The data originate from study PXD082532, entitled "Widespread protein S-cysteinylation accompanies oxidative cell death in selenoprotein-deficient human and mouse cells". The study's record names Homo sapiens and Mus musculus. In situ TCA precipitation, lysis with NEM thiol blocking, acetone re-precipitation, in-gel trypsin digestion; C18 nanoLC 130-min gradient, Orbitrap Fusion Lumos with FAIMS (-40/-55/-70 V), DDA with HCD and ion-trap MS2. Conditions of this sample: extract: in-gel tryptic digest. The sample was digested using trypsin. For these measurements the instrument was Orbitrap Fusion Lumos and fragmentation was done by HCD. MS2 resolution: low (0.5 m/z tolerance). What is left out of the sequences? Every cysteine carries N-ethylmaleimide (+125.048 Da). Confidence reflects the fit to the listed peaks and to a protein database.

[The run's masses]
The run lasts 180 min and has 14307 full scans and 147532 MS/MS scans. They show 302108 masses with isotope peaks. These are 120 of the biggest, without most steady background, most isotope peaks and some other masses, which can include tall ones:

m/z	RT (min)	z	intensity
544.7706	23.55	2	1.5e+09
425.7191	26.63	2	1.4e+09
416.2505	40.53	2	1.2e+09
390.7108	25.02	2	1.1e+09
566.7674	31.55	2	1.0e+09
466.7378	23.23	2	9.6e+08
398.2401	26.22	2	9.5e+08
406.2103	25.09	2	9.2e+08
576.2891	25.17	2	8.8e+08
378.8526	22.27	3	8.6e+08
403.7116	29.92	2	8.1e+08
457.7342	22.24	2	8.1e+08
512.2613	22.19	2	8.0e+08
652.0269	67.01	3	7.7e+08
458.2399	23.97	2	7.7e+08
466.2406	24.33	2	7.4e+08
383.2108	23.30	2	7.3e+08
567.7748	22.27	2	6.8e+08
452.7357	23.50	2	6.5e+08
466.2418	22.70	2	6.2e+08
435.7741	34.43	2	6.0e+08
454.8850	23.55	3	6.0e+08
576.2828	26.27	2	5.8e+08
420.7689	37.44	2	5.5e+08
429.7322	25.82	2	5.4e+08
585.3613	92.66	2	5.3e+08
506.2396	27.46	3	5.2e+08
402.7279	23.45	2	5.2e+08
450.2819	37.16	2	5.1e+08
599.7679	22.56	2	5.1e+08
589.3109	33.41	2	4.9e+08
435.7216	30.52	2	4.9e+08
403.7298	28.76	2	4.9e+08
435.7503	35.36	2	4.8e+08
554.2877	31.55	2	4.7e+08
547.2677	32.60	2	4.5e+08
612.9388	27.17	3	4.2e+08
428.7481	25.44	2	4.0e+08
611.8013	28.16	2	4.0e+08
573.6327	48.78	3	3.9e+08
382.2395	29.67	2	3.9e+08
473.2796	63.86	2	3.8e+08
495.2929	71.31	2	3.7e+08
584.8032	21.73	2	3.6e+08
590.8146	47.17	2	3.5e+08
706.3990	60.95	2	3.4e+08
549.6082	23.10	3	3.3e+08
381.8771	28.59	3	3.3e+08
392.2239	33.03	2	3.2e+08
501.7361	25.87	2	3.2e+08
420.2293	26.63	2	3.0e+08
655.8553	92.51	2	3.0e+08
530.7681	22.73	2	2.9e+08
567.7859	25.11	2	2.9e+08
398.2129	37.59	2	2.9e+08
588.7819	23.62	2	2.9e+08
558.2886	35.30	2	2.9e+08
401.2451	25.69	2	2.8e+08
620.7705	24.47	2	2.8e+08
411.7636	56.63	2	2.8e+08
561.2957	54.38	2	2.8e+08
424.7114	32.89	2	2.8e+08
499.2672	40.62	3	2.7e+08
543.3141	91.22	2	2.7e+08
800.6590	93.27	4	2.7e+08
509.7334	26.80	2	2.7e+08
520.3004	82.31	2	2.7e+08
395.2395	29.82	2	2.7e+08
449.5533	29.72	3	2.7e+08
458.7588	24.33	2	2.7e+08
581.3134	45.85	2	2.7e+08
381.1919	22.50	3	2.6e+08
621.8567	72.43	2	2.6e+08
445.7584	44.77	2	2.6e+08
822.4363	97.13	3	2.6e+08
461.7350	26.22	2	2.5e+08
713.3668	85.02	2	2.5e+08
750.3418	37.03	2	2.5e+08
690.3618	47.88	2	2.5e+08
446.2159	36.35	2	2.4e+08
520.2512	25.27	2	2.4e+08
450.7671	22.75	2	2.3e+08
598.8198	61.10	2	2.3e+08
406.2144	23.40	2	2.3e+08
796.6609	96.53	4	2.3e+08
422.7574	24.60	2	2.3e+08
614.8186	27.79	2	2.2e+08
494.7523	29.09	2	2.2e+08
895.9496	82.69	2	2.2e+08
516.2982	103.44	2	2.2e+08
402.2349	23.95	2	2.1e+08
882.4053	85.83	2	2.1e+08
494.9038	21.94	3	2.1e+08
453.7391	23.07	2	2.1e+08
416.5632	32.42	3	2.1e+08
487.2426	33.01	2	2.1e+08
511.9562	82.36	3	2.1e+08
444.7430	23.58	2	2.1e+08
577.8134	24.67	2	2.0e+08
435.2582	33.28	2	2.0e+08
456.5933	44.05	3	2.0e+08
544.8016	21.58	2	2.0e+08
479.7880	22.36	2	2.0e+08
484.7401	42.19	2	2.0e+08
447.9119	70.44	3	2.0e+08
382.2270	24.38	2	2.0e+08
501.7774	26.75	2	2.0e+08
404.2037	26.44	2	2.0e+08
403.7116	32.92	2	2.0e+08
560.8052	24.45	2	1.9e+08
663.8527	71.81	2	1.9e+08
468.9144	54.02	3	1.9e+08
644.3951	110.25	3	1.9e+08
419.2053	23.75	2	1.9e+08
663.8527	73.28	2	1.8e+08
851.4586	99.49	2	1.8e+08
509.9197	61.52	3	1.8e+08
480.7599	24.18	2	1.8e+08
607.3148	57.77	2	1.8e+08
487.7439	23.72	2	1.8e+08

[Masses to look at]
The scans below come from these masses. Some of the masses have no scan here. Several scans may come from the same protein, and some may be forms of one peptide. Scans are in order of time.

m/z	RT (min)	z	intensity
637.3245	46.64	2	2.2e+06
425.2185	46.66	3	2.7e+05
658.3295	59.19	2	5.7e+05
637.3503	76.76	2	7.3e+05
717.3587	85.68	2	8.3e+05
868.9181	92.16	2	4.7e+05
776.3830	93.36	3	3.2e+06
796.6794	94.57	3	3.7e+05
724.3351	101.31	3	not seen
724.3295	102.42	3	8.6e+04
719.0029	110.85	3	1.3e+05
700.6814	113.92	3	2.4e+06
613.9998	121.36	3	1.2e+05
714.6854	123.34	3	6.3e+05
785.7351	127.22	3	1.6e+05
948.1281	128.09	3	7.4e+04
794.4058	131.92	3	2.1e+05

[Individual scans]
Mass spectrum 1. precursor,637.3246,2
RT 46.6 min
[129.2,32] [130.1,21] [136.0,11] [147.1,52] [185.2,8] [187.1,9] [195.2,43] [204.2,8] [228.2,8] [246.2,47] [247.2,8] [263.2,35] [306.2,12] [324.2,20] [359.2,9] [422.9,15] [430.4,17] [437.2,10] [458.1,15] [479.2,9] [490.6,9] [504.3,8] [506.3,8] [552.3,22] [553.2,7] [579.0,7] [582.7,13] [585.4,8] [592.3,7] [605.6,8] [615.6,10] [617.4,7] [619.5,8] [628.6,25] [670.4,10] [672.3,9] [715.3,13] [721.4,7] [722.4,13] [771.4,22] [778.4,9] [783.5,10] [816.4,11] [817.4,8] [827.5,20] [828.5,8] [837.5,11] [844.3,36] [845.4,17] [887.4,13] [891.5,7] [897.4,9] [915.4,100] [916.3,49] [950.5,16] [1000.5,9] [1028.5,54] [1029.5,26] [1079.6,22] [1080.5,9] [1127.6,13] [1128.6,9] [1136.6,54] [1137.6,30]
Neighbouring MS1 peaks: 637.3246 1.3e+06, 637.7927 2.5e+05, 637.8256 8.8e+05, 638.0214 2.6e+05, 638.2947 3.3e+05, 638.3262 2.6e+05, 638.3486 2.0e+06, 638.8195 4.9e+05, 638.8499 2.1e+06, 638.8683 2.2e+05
Fragment matches: 129.2 (y1-H2O); 136.0 (Y immonium); 147.1 (y1); 195.2 (b2); 228.2 (y2-H2O); 246.2 (y2); 306.2 (b3-H2O); 324.2 (b3); 359.2 (y3); 422.9 (b7++); 430.4 (y4); 437.2 (b4); 552.3 (b5); 553.2 (b5 isotope); 628.6 (p-H2O++); 715.3 (b6); 722.4 (y6); 837.5 (y7); 844.3 (b7); 845.4 (b7 isotope); 887.4 (a8); 897.4 (b8-H2O); 915.4 (b8); 916.3 (b8 isotope); 950.5 (y8); 1000.5 (a9); 1028.5 (b9); 1029.5 (b9 isotope); 1079.6 (y9); 1080.5 (y9 isotope); 1127.6 (b10); 1128.6 (b10 isotope); 1136.6 (y10); 1137.6 (y10 isotope)
Call: HGEIDYEAIVK, 99%
From: 26S proteasome regulatory subunit 10B (PSMC6, P62333, Homo sapiens)

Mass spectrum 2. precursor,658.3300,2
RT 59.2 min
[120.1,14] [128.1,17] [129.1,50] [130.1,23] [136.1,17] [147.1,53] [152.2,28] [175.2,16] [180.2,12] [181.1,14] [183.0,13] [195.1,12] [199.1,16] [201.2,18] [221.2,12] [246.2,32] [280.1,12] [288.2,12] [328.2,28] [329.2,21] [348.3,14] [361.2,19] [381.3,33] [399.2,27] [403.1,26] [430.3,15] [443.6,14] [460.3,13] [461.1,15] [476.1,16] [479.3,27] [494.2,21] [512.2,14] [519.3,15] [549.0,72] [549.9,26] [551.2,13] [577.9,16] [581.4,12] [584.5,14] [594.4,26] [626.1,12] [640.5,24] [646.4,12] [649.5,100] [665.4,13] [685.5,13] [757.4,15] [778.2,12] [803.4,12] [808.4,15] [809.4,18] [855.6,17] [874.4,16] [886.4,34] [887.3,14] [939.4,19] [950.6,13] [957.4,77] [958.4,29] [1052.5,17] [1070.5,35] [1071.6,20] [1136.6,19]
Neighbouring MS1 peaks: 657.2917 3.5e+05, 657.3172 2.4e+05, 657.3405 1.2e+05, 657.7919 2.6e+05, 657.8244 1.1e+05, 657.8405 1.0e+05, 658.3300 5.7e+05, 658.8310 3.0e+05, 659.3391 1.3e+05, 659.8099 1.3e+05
Against scan 1, the neutral mass is about 42.01 Da heavier. Shared peaks include scan 1's y1, y2, y4, y8 and y10. Moved by the same mass: that scan's b4 to 479.3, b5 to 594.4, b6 to 757.4, b7 to 886.4, b8 to 957.4.
Fragment matches: 129.1 (y1-H2O); 136.1 (Y immonium); 147.1 (y1); 152.2 (a1); 180.2 (b1); 246.2 (y2); 430.3 (y4); 479.3 (b4); 594.4 (b5); 649.5 (p-H2O++); 757.4 (b6); 886.4 (b7); 887.3 (b7 isotope); 939.4 (b8-H2O); 950.6 (y8); 957.4 (b8); 958.4 (b8 isotope); 1052.5 (b9-H2O); 1070.5 (b9); 1071.6 (b9 isotope); 1136.6 (y10)
Call: [+42.0106]-HGEIDYEAIVK, 85%
From: 26S proteasome regulatory subunit 10B (PSMC6, P62333, Homo sapiens)

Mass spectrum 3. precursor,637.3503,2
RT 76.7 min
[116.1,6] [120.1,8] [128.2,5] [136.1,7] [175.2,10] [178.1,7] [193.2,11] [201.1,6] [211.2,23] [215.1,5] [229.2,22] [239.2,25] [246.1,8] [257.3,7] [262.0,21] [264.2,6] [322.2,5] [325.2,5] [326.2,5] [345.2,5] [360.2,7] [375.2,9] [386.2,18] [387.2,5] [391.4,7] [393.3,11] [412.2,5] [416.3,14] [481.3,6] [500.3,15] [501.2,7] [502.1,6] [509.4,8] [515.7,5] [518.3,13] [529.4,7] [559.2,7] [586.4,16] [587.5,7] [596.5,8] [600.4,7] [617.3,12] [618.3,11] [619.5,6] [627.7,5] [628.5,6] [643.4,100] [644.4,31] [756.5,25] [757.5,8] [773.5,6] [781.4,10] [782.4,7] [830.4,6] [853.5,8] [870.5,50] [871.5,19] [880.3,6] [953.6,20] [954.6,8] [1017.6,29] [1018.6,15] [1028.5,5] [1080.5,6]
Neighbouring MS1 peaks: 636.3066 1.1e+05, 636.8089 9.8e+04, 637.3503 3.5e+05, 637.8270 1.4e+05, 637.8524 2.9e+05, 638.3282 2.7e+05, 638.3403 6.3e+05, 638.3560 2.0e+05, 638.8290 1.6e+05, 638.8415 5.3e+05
Fragment matches: 116.1 (a1); 175.2 (y1); 229.2 (a2); 239.2 (b2-H2O); 246.1 (y2); 257.3 (b2); 345.2 (y3); 386.2 (b3-H2O); 416.3 (y4); 500.3 (b4-H2O); 509.4 (y10++); 518.3 (b4); 529.4 (y5); 586.4 (y6); 587.5 (y6 isotope); 628.5 (p-H2O++); 643.4 (y7); 644.4 (y7 isotope); 756.5 (y8); 757.5 (y8 isotope); 830.4 (a8); 853.5 (y9-NH3); 870.5 (y9); 871.5 (y9 isotope); 1017.6 (y10); 1018.6 (y10 isotope); 1028.5 (b10)
Call: [+42.0106]-TLM[+15.9949]NLGGLAVAR, 55%
From: Transgelin-2 (TAGLN2, P37802, Homo sapiens), if the peptide is right

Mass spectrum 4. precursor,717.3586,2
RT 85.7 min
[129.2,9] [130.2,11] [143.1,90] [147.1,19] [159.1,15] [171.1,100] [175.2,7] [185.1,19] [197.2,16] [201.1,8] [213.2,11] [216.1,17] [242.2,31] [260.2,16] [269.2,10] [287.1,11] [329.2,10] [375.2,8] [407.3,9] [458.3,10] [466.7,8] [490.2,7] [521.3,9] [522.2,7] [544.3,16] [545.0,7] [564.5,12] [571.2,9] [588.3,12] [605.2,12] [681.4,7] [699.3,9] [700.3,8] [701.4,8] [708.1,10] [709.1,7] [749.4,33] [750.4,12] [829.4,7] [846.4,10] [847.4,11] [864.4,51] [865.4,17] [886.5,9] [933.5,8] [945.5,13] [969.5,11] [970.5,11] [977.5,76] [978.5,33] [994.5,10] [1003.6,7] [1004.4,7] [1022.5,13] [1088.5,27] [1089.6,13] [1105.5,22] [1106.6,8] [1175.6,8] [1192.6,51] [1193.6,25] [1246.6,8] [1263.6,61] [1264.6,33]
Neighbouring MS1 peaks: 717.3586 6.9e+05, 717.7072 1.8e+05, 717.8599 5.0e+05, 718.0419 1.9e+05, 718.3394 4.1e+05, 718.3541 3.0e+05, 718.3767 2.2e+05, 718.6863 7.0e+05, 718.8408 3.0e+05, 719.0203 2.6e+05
Fragment matches: 129.2 (y1-H2O); 130.2 (y1-NH3); 143.1 (a2); 147.1 (y1); 171.1 (b2); 242.2 (b3); 260.2 (y2); 329.2 (b4); 407.3 (y3); 521.3 (y4); 749.4 (y5); 750.4 (y5 isotope); 846.4 (y6-H2O); 847.4 (y6-NH3); 864.4 (y6); 865.4 (y6 isotope); 977.5 (y7); 978.5 (y7 isotope); 1088.5 (y8-NH3); 1089.6 (y8-NH3 isotope); 1105.5 (y8); 1106.6 (y8 isotope); 1175.6 (y9-NH3); 1192.6 (y9); 1193.6 (y9 isotope); 1246.6 (y10-NH3); 1263.6 (y10); 1264.6 (y10 isotope)
Call: AVASQLDCNFLK, 99%
From: 26S proteasome regulatory subunit 10B (PSMC6, P62333, Homo sapiens)

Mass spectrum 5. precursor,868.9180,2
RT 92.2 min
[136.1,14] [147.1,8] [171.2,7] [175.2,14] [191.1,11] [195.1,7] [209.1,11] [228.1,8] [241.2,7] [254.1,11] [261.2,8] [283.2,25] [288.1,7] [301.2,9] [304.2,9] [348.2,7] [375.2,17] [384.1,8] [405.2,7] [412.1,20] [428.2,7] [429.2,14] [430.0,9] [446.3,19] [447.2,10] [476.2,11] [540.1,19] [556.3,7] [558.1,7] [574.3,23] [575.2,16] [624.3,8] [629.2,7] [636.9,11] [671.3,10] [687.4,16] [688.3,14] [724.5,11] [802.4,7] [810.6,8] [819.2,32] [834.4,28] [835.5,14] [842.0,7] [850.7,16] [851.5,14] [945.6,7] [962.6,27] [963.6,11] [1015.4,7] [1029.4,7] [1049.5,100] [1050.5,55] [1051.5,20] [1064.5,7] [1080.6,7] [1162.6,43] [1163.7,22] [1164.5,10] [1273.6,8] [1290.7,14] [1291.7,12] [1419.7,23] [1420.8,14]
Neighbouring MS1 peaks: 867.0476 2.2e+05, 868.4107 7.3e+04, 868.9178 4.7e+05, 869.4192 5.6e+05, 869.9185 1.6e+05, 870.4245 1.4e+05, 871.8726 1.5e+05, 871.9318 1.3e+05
Fragment matches: 171.2 (b1); 175.2 (y1); 301.2 (b2-NH3); 304.2 (y2); 375.2 (y3); 428.2 (y4-H2O); 429.2 (b3-H2O or y4-NH3); 446.3 (y4); 447.2 (b3); 556.3 (y5-H2O); 558.1 (b4-NH3); 574.3 (y5); 575.2 (b4); 636.9 (y11-H2O++); 671.3 (b5-NH3); 687.4 (y6); 688.3 (b5); 834.4 (y7); 835.5 (y7 isotope); 945.6 (y8-NH3); 962.6 (y8); 963.6 (y8 isotope); 1049.5 (y9); 1162.6 (y10); 1163.7 (y10 isotope); 1290.7 (y11); 1291.7 (b10); 1419.7 (y12); 1420.8 (y12 isotope)
Call: [+42.0106]-QM[+15.9949]EQISQFLQAAER, 80%
From: Transgelin-2 (TAGLN2, P37802, Homo sapiens), if the peptide is right

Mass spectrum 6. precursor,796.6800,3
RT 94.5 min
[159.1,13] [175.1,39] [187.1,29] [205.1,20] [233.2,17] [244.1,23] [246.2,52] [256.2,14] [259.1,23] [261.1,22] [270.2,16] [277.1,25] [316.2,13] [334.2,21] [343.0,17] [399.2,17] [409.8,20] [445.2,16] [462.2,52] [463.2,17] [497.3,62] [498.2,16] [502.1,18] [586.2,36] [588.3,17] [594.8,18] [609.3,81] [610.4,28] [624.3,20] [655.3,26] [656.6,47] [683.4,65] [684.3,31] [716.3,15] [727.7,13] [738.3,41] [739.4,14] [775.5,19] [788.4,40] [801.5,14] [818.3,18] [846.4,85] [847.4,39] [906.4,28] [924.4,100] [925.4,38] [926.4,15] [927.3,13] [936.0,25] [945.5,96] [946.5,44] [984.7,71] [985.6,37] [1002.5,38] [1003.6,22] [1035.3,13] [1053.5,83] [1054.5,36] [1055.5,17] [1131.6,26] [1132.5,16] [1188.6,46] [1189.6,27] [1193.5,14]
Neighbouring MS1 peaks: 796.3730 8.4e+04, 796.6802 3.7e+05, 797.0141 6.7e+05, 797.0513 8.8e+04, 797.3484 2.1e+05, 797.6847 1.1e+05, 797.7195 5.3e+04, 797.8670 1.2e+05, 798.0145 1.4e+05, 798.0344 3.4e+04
Fragment matches: nothing assigned
Call: not identified

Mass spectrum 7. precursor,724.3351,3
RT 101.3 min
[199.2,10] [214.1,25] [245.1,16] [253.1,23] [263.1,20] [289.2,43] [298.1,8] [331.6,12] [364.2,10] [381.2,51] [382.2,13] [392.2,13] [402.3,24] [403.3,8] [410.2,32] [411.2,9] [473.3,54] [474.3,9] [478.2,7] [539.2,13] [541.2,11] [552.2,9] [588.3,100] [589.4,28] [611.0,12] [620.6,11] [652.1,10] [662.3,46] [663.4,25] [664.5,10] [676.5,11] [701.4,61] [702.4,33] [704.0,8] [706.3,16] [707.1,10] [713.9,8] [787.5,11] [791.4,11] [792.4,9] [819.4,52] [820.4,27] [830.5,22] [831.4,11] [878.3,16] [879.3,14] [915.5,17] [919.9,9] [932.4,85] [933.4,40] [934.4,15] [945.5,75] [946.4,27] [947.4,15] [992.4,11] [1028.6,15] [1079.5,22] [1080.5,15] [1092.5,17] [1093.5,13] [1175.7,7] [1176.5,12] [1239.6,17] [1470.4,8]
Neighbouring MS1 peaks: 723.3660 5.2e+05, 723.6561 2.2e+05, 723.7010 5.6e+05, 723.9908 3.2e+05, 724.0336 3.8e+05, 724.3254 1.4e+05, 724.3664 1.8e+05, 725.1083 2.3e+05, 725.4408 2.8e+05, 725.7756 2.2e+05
Fragment matches: 214.1 (y2-H2O); 253.1 (b2); 289.2 (y3); 364.2 (b3-NH3); 381.2 (b3); 382.2 (b3 isotope); 402.3 (y4); 403.3 (y4 isotope); 410.2 (b6++); 473.3 (y5); 474.3 (y5 isotope); 478.2 (b4); 588.3 (y6); 589.4 (y6 isotope); 620.6 (y11++); 662.3 (b10-H2O++); 701.4 (y7); 702.4 (y7 isotope); 706.3 (b5); 791.4 (a6); 819.4 (b6); 820.4 (b6 isotope); 830.5 (y8); 831.4 (y8 isotope); 915.5 (b7-NH3); 932.4 (b7); 933.4 (b7 isotope); 945.5 (y9); 946.4 (y9 isotope); 1028.6 (y17++); 1079.5 (b8); 1080.5 (b8 isotope); 1092.5 (y10); 1093.5 (y10 isotope); 1239.6 (y11)
Call: DHQPCIIFM[+15.9949]DEIDAIGGR, 99%
From: 26S proteasome regulatory subunit 10B (PSMC6, P62333, Homo sapiens)

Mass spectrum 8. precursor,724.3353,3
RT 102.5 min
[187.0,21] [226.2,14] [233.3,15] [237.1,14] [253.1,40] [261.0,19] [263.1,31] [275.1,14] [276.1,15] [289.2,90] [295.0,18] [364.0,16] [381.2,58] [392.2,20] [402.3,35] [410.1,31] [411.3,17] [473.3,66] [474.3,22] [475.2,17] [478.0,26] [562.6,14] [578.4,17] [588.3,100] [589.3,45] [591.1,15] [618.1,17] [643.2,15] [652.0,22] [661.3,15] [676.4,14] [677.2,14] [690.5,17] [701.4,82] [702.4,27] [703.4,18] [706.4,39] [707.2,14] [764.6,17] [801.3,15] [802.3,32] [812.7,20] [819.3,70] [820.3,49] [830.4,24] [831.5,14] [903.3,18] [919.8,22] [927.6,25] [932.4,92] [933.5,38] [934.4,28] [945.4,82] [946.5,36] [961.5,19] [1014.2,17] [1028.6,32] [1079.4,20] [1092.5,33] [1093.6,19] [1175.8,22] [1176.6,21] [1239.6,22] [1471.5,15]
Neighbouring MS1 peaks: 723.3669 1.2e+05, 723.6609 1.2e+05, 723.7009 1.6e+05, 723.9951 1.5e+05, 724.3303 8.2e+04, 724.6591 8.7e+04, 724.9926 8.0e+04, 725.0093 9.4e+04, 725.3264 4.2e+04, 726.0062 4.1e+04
The same precursor as scan 7. The peaks in common include scan 7's y5, y6, y7, y8, y9, y10, y11 and y17++.
Fragment matches: 237.1 (y5++); 253.1 (b2); 289.2 (y3); 381.2 (b3); 402.3 (y4); 410.1 (b6++); 473.3 (y5); 474.3 (y5 isotope); 588.3 (y6); 589.3 (y6 isotope); 677.2 (y12++); 701.4 (y7); 702.4 (y7 isotope); 706.4 (b5); 707.2 (b5 isotope); 801.3 (b6-H2O); 819.3 (b6); 830.4 (y8); 831.5 (y8 isotope); 932.4 (b7); 933.5 (b7 isotope); 945.4 (y9); 946.5 (y9 isotope); 961.5 (b16-H2O++); 1028.6 (y17++); 1079.4 (b8); 1092.5 (y10); 1093.6 (y10 isotope); 1239.6 (y11)
Call: DHQPCIIFM[+15.9949]DEIDAIGGR, 99%
From: 26S proteasome regulatory subunit 10B (PSMC6, P62333, Homo sapiens)

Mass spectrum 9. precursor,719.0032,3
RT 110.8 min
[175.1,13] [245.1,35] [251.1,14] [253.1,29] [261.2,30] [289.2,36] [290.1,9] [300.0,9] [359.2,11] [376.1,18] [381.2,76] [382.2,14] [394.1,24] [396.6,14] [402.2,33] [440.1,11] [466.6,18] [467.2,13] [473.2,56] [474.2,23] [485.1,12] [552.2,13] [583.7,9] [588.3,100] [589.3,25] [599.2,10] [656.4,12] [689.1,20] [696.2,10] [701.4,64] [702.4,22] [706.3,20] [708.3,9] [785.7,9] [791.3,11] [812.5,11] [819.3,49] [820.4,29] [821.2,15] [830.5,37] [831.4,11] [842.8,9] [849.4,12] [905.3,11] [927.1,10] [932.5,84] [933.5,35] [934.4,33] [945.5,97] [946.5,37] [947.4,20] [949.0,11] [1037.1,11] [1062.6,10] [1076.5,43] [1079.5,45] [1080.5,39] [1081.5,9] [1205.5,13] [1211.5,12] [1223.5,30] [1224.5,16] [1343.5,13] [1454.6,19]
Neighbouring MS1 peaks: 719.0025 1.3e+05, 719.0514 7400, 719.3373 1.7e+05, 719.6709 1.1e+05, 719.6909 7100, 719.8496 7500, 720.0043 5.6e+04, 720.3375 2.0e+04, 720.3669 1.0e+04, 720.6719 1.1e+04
Relative to scan 7, this peptide measures about 16.00 Da lighter. Shared peaks include that scan's b7, b8, y3, y4, y6, y7, y8 and y9. Moved by the same mass: that scan's y10 to 1076.5, y11 to 1223.5.
Fragment matches: 175.1 (y1); 253.1 (b2); 289.2 (y3); 381.2 (b3); 382.2 (b3 isotope); 402.2 (y4); 467.2 (b7++); 473.2 (y5 or y9++); 588.3 (y6); 589.3 (y6 isotope); 701.4 (y7); 702.4 (y7 isotope); 706.3 (b5); 812.5 (y8-H2O); 819.3 (b6); 820.4 (b6 isotope); 830.5 (y8); 831.4 (y8 isotope); 932.5 (b7); 933.5 (b7 isotope); 945.5 (y9); 946.5 (y9 isotope); 1076.5 (y10); 1079.5 (b8); 1080.5 (b8 isotope); 1205.5 (y11-H2O); 1223.5 (y11); 1224.5 (y11 isotope); 1454.6 (b11)
Call: DHQPCIIFMDEIDAIGGR, 99%
From: 26S proteasome regulatory subunit 10B (PSMC6, P62333, Homo sapiens)

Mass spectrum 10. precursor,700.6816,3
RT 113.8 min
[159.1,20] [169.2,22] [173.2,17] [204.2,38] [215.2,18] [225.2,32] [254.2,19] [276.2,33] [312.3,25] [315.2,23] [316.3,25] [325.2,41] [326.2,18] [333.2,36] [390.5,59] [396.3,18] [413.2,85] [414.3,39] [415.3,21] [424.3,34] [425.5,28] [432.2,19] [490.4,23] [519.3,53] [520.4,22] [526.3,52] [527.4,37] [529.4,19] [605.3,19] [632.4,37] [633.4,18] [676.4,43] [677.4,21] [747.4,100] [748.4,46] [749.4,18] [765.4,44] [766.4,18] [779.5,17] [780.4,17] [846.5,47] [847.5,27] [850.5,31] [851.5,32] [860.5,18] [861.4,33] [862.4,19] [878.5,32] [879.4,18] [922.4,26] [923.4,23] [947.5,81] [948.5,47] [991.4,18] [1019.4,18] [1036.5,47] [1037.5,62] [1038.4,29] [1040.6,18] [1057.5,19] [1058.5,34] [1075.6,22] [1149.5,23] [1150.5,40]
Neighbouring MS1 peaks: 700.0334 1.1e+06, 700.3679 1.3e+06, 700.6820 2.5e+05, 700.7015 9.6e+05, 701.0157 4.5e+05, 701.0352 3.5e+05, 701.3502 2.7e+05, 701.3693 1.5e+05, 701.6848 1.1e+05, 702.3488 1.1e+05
Fragment matches: 159.1 (W immonium); 204.2 (y2); 315.2 (y3-H2O); 316.3 (b3-H2O or y3-NH3); 333.2 (y3); 519.3 (y4); 520.4 (y4 isotope); 529.4 (y9-H2O++); 632.4 (y5); 747.4 (y6); 748.4 (y6 isotope); 765.4 (b7); 766.4 (b7 isotope); 846.5 (y7); 847.5 (y7 isotope); 860.5 (b8-H2O); 861.4 (b8-NH3); 862.4 (b8-NH3 isotope); 878.5 (b8); 879.4 (b8 isotope); 947.5 (y8); 948.5 (y8 isotope); 1057.5 (y9-H2O); 1075.6 (y9)
Call: YGINTTDIFQTVDLWEGK, 99%
From: Transgelin-2 (TAGLN2, P37802, Homo sapiens)

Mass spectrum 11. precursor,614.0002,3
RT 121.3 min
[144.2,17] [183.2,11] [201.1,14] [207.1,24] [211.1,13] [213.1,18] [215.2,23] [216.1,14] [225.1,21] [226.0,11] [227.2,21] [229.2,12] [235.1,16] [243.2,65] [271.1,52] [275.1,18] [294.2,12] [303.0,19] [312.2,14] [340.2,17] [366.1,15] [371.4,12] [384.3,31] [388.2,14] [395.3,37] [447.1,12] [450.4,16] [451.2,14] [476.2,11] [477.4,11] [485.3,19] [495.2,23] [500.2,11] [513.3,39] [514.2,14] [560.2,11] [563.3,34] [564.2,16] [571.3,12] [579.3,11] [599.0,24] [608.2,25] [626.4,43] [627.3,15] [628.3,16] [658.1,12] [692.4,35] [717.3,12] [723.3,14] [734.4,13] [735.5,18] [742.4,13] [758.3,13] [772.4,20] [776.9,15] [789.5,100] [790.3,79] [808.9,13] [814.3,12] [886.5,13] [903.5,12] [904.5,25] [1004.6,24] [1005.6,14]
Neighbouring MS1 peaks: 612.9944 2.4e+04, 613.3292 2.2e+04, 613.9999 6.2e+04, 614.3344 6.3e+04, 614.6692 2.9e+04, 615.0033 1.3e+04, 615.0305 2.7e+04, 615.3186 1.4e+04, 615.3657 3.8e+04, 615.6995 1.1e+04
Fragment matches: 243.2 (a2); 271.1 (b2); 384.3 (b3); 395.3 (y6++); 450.4 (y3); 485.3 (a4); 495.2 (b4-H2O); 513.3 (b4); 514.2 (b4 isotope); 563.3 (y4); 564.2 (y4 isotope); 626.4 (b5); 627.3 (b5 isotope); 692.4 (y5); 772.4 (y6-NH3); 789.5 (y6); 903.5 (y7); 1004.6 (y8); 1005.6 (y8 isotope)
Call: [+42.0106]-EVIELPLTNPELFQR, 80%
From: 26S proteasome regulatory subunit 10B (PSMC6, P62333, Homo sapiens), if the peptide is right

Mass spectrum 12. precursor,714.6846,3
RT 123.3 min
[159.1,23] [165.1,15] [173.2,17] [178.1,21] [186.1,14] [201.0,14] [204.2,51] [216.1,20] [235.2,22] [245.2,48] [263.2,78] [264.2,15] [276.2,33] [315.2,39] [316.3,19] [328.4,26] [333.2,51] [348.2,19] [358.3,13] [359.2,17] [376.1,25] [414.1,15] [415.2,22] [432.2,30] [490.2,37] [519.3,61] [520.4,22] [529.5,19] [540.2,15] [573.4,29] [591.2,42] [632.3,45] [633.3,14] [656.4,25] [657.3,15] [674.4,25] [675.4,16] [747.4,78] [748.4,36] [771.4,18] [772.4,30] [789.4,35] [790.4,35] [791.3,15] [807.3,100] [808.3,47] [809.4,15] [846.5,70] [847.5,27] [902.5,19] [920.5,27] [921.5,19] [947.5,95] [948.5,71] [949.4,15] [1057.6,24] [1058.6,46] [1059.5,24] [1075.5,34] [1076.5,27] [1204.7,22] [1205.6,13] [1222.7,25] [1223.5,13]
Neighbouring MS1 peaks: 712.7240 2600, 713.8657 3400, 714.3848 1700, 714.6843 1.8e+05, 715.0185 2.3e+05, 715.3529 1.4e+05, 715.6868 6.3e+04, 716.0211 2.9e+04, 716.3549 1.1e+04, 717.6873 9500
Relative to scan 10, this peptide measures about 42.01 Da heavier. Shared peaks include that scan's y2, y3, y4, y5, y6, y7, y8 and y9. Shifted by that mass: scan 10's b7 to 807.3, b8 to 920.5.
Fragment matches: 159.1 (W immonium); 178.1 (a1); 186.1 (y2-H2O); 204.2 (y2); 235.2 (a2); 263.2 (b2); 315.2 (y3-H2O); 333.2 (y3); 348.2 (a3); 358.3 (b3-H2O); 376.1 (b3); 490.2 (b4); 519.3 (y4); 520.4 (y4 isotope); 591.2 (b5); 632.3 (y5); 633.3 (y5 isotope); 674.4 (b6-H2O); 747.4 (y6); 748.4 (y6 isotope); 789.4 (b7-H2O); 790.4 (b7-NH3); 791.3 (b7-NH3 isotope); 807.3 (b7); 808.3 (b7 isotope); 846.5 (y7); 847.5 (y7 isotope); 902.5 (b8-H2O); 920.5 (b8); 921.5 (b8 isotope); 947.5 (y8); 948.5 (y8 isotope); 1057.6 (y9-H2O); 1075.5 (y9); 1076.5 (y9 isotope); 1222.7 (y10); 1223.5 (y10 isotope)
Call: [+42.0106]-YGINTTDIFQTVDLWEGK, 75%
From: Transgelin-2 (TAGLN2, P37802, Homo sapiens), if the peptide is right

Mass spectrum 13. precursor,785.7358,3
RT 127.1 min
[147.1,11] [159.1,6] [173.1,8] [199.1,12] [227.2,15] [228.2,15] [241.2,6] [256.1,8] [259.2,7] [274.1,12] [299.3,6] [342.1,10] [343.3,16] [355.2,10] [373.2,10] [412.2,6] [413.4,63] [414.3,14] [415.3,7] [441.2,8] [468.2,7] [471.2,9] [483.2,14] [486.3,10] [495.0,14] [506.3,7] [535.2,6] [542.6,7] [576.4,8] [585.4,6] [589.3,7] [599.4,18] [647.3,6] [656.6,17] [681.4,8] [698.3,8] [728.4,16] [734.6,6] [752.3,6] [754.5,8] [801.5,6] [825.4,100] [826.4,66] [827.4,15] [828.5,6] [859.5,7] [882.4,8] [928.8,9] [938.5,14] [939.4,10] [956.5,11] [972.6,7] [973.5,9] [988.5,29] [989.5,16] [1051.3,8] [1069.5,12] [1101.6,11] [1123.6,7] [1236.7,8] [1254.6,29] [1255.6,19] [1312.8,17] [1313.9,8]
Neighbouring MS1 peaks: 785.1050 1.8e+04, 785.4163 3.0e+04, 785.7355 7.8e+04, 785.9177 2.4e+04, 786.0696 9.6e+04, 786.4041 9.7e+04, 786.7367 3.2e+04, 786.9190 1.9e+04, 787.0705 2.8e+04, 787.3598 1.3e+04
Fragment matches: 147.1 (y1); 173.1 (b2); 228.2 (y2-H2O); 256.1 (b3-H2O); 274.1 (b3); 343.3 (y3); 355.2 (b4-H2O); 373.2 (b4); 413.4 (y8++); 414.3 (y4); 468.2 (b5-H2O); 486.3 (b5); 495.0 (y9++); 599.4 (y6); 728.4 (y7); 825.4 (y8); 826.4 (y8 isotope); 938.5 (b8-H2O); 939.4 (b8-H2O isotope); 956.5 (b8); 988.5 (y9); 989.5 (y9 isotope); 1069.5 (b9); 1101.6 (y10); 1236.7 (b11-H2O); 1254.6 (b11); 1255.6 (b11 isotope)
Call: DGTVLCELINALYPEGQAPVK, 99%
From: Transgelin-2 (TAGLN2, P37802, Homo sapiens)

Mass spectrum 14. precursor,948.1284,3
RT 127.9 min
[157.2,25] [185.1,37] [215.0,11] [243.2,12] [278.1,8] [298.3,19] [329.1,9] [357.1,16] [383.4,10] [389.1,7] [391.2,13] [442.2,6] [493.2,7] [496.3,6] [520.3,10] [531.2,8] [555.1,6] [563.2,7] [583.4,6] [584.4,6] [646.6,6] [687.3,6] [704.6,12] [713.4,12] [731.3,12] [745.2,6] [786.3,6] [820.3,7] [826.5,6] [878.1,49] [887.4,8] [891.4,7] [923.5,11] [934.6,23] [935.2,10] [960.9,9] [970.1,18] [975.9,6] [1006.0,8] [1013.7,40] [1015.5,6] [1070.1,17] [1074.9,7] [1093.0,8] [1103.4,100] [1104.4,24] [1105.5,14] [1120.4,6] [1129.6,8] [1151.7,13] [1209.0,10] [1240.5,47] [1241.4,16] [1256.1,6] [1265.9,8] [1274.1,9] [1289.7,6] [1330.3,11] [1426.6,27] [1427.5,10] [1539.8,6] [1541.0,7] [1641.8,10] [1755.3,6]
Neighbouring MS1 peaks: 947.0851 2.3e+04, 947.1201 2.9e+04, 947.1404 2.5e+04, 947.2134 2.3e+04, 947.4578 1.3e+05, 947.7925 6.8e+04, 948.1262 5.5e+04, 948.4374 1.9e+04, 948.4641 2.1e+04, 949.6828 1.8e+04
Fragment matches: 157.2 (a2); 185.1 (b2); 298.3 (b3); 687.3 (b6-NH3); 878.1 (y12++); 887.4 (b8-NH3); 934.6 (y13++); 960.9 (y14-H2O++); 970.1 (y14++); 1013.7 (y15++); 1070.1 (y16++); 1103.4 (y7); 1104.4 (y7 isotope); 1151.7 (y17++); 1209.0 (y18++); 1240.5 (y8); 1241.4 (y8 isotope); 1426.6 (y9); 1427.5 (y9 isotope); 1539.8 (y10)
Call: AILENYISALNTLWHPECFVCR, 99%
From: Paxillin (PXN, P49023, Homo sapiens)

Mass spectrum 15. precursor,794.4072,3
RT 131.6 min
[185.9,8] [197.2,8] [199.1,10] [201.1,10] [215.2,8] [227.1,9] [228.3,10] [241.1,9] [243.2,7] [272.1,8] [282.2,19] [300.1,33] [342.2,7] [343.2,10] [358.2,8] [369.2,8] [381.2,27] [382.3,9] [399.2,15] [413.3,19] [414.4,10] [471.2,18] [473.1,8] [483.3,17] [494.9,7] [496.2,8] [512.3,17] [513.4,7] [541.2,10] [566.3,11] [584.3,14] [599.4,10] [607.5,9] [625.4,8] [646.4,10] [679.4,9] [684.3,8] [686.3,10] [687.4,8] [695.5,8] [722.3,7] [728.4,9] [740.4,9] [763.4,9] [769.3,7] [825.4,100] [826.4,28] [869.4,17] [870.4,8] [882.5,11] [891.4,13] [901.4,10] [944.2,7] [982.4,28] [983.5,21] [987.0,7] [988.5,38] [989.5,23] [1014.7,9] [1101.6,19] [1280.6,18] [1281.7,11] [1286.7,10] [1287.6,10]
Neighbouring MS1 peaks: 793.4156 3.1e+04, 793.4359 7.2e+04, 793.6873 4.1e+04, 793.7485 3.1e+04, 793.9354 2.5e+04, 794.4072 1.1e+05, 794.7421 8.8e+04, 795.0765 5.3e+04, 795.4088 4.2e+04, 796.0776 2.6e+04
Relative to scan 13, the neutral mass is about 26.01 Da heavier. Recurring here: scan 13's y3, y6, y7, y8, y8++, y9, y9++ and y10. Moved by the same mass: scan 13's b2 to 199.1, b3 to 300.1, b4 to 399.2, b5 to 512.3, b8 to 982.4.
Fragment matches: 199.1 (b2); 272.1 (a3); 282.2 (b3-H2O); 300.1 (b3); 343.2 (y3); 381.2 (b4-H2O); 382.3 (b4-H2O isotope); 399.2 (b4); 413.3 (y8++); 494.9 (y9++); 512.3 (b5); 513.4 (b5 isotope); 599.4 (y6); 722.3 (b6-H2O); 728.4 (y7); 740.4 (b6); 825.4 (y8); 826.4 (y8 isotope); 869.4 (b7); 870.4 (b7 isotope); 982.4 (b8); 983.5 (b8 isotope); 988.5 (y9); 989.5 (y9 isotope); 1101.6 (y10); 1280.6 (b11); 1281.7 (b11 isotope); 1286.7 (y12); 1287.6 (y12 isotope)
Call: [+26.0157]-DGTVLCELINALYPEGQAPVK, 85%
From: Transgelin-2 (TAGLN2, P37802, Homo sapiens)

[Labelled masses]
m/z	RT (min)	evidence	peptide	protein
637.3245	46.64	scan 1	HGEIDYEAIVK	PSMC6
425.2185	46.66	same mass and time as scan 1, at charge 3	HGEIDYEAIVK	PSMC6
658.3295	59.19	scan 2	[+42.0106]-HGEIDYEAIVK	PSMC6
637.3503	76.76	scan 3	[+42.0106]-TLM[+15.9949]NLGGLAVAR (uncertain)	TAGLN2, if the peptide is right
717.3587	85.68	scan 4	AVASQLDCNFLK	PSMC6
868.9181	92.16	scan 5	[+42.0106]-QM[+15.9949]EQISQFLQAAER (uncertain)	TAGLN2, if the peptide is right
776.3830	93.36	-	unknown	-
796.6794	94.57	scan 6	unknown	-
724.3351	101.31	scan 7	DHQPCIIFM[+15.9949]DEIDAIGGR	PSMC6
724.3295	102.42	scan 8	DHQPCIIFM[+15.9949]DEIDAIGGR	PSMC6
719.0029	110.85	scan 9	DHQPCIIFMDEIDAIGGR	PSMC6
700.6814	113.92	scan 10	YGINTTDIFQTVDLWEGK	TAGLN2
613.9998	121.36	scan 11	[+42.0106]-EVIELPLTNPELFQR (uncertain)	PSMC6, if the peptide is right
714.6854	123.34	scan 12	[+42.0106]-YGINTTDIFQTVDLWEGK (uncertain)	TAGLN2, if the peptide is right
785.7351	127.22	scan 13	DGTVLCELINALYPEGQAPVK	TAGLN2
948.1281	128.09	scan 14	AILENYISALNTLWHPECFVCR	PXN
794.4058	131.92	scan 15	[+26.0157]-DGTVLCELINALYPEGQAPVK	TAGLN2

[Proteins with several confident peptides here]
- Scans 1, 2, 4, 7, 8 and 9: 3 peptides of 26S proteasome regulatory subunit 10B (PSMC6, P62333, Homo sapiens). These scans cover residues 186-197, 224-241 and 323-333 of its 389 residues. Scan 11 may belong here too.
- Scans 10, 13 and 15: 2 peptides of Transgelin-2 (TAGLN2, P37802, Homo sapiens). These scans cover residues 58-78 and 103-120 of its 199 residues. Scans 3, 5 and 12 may belong here too.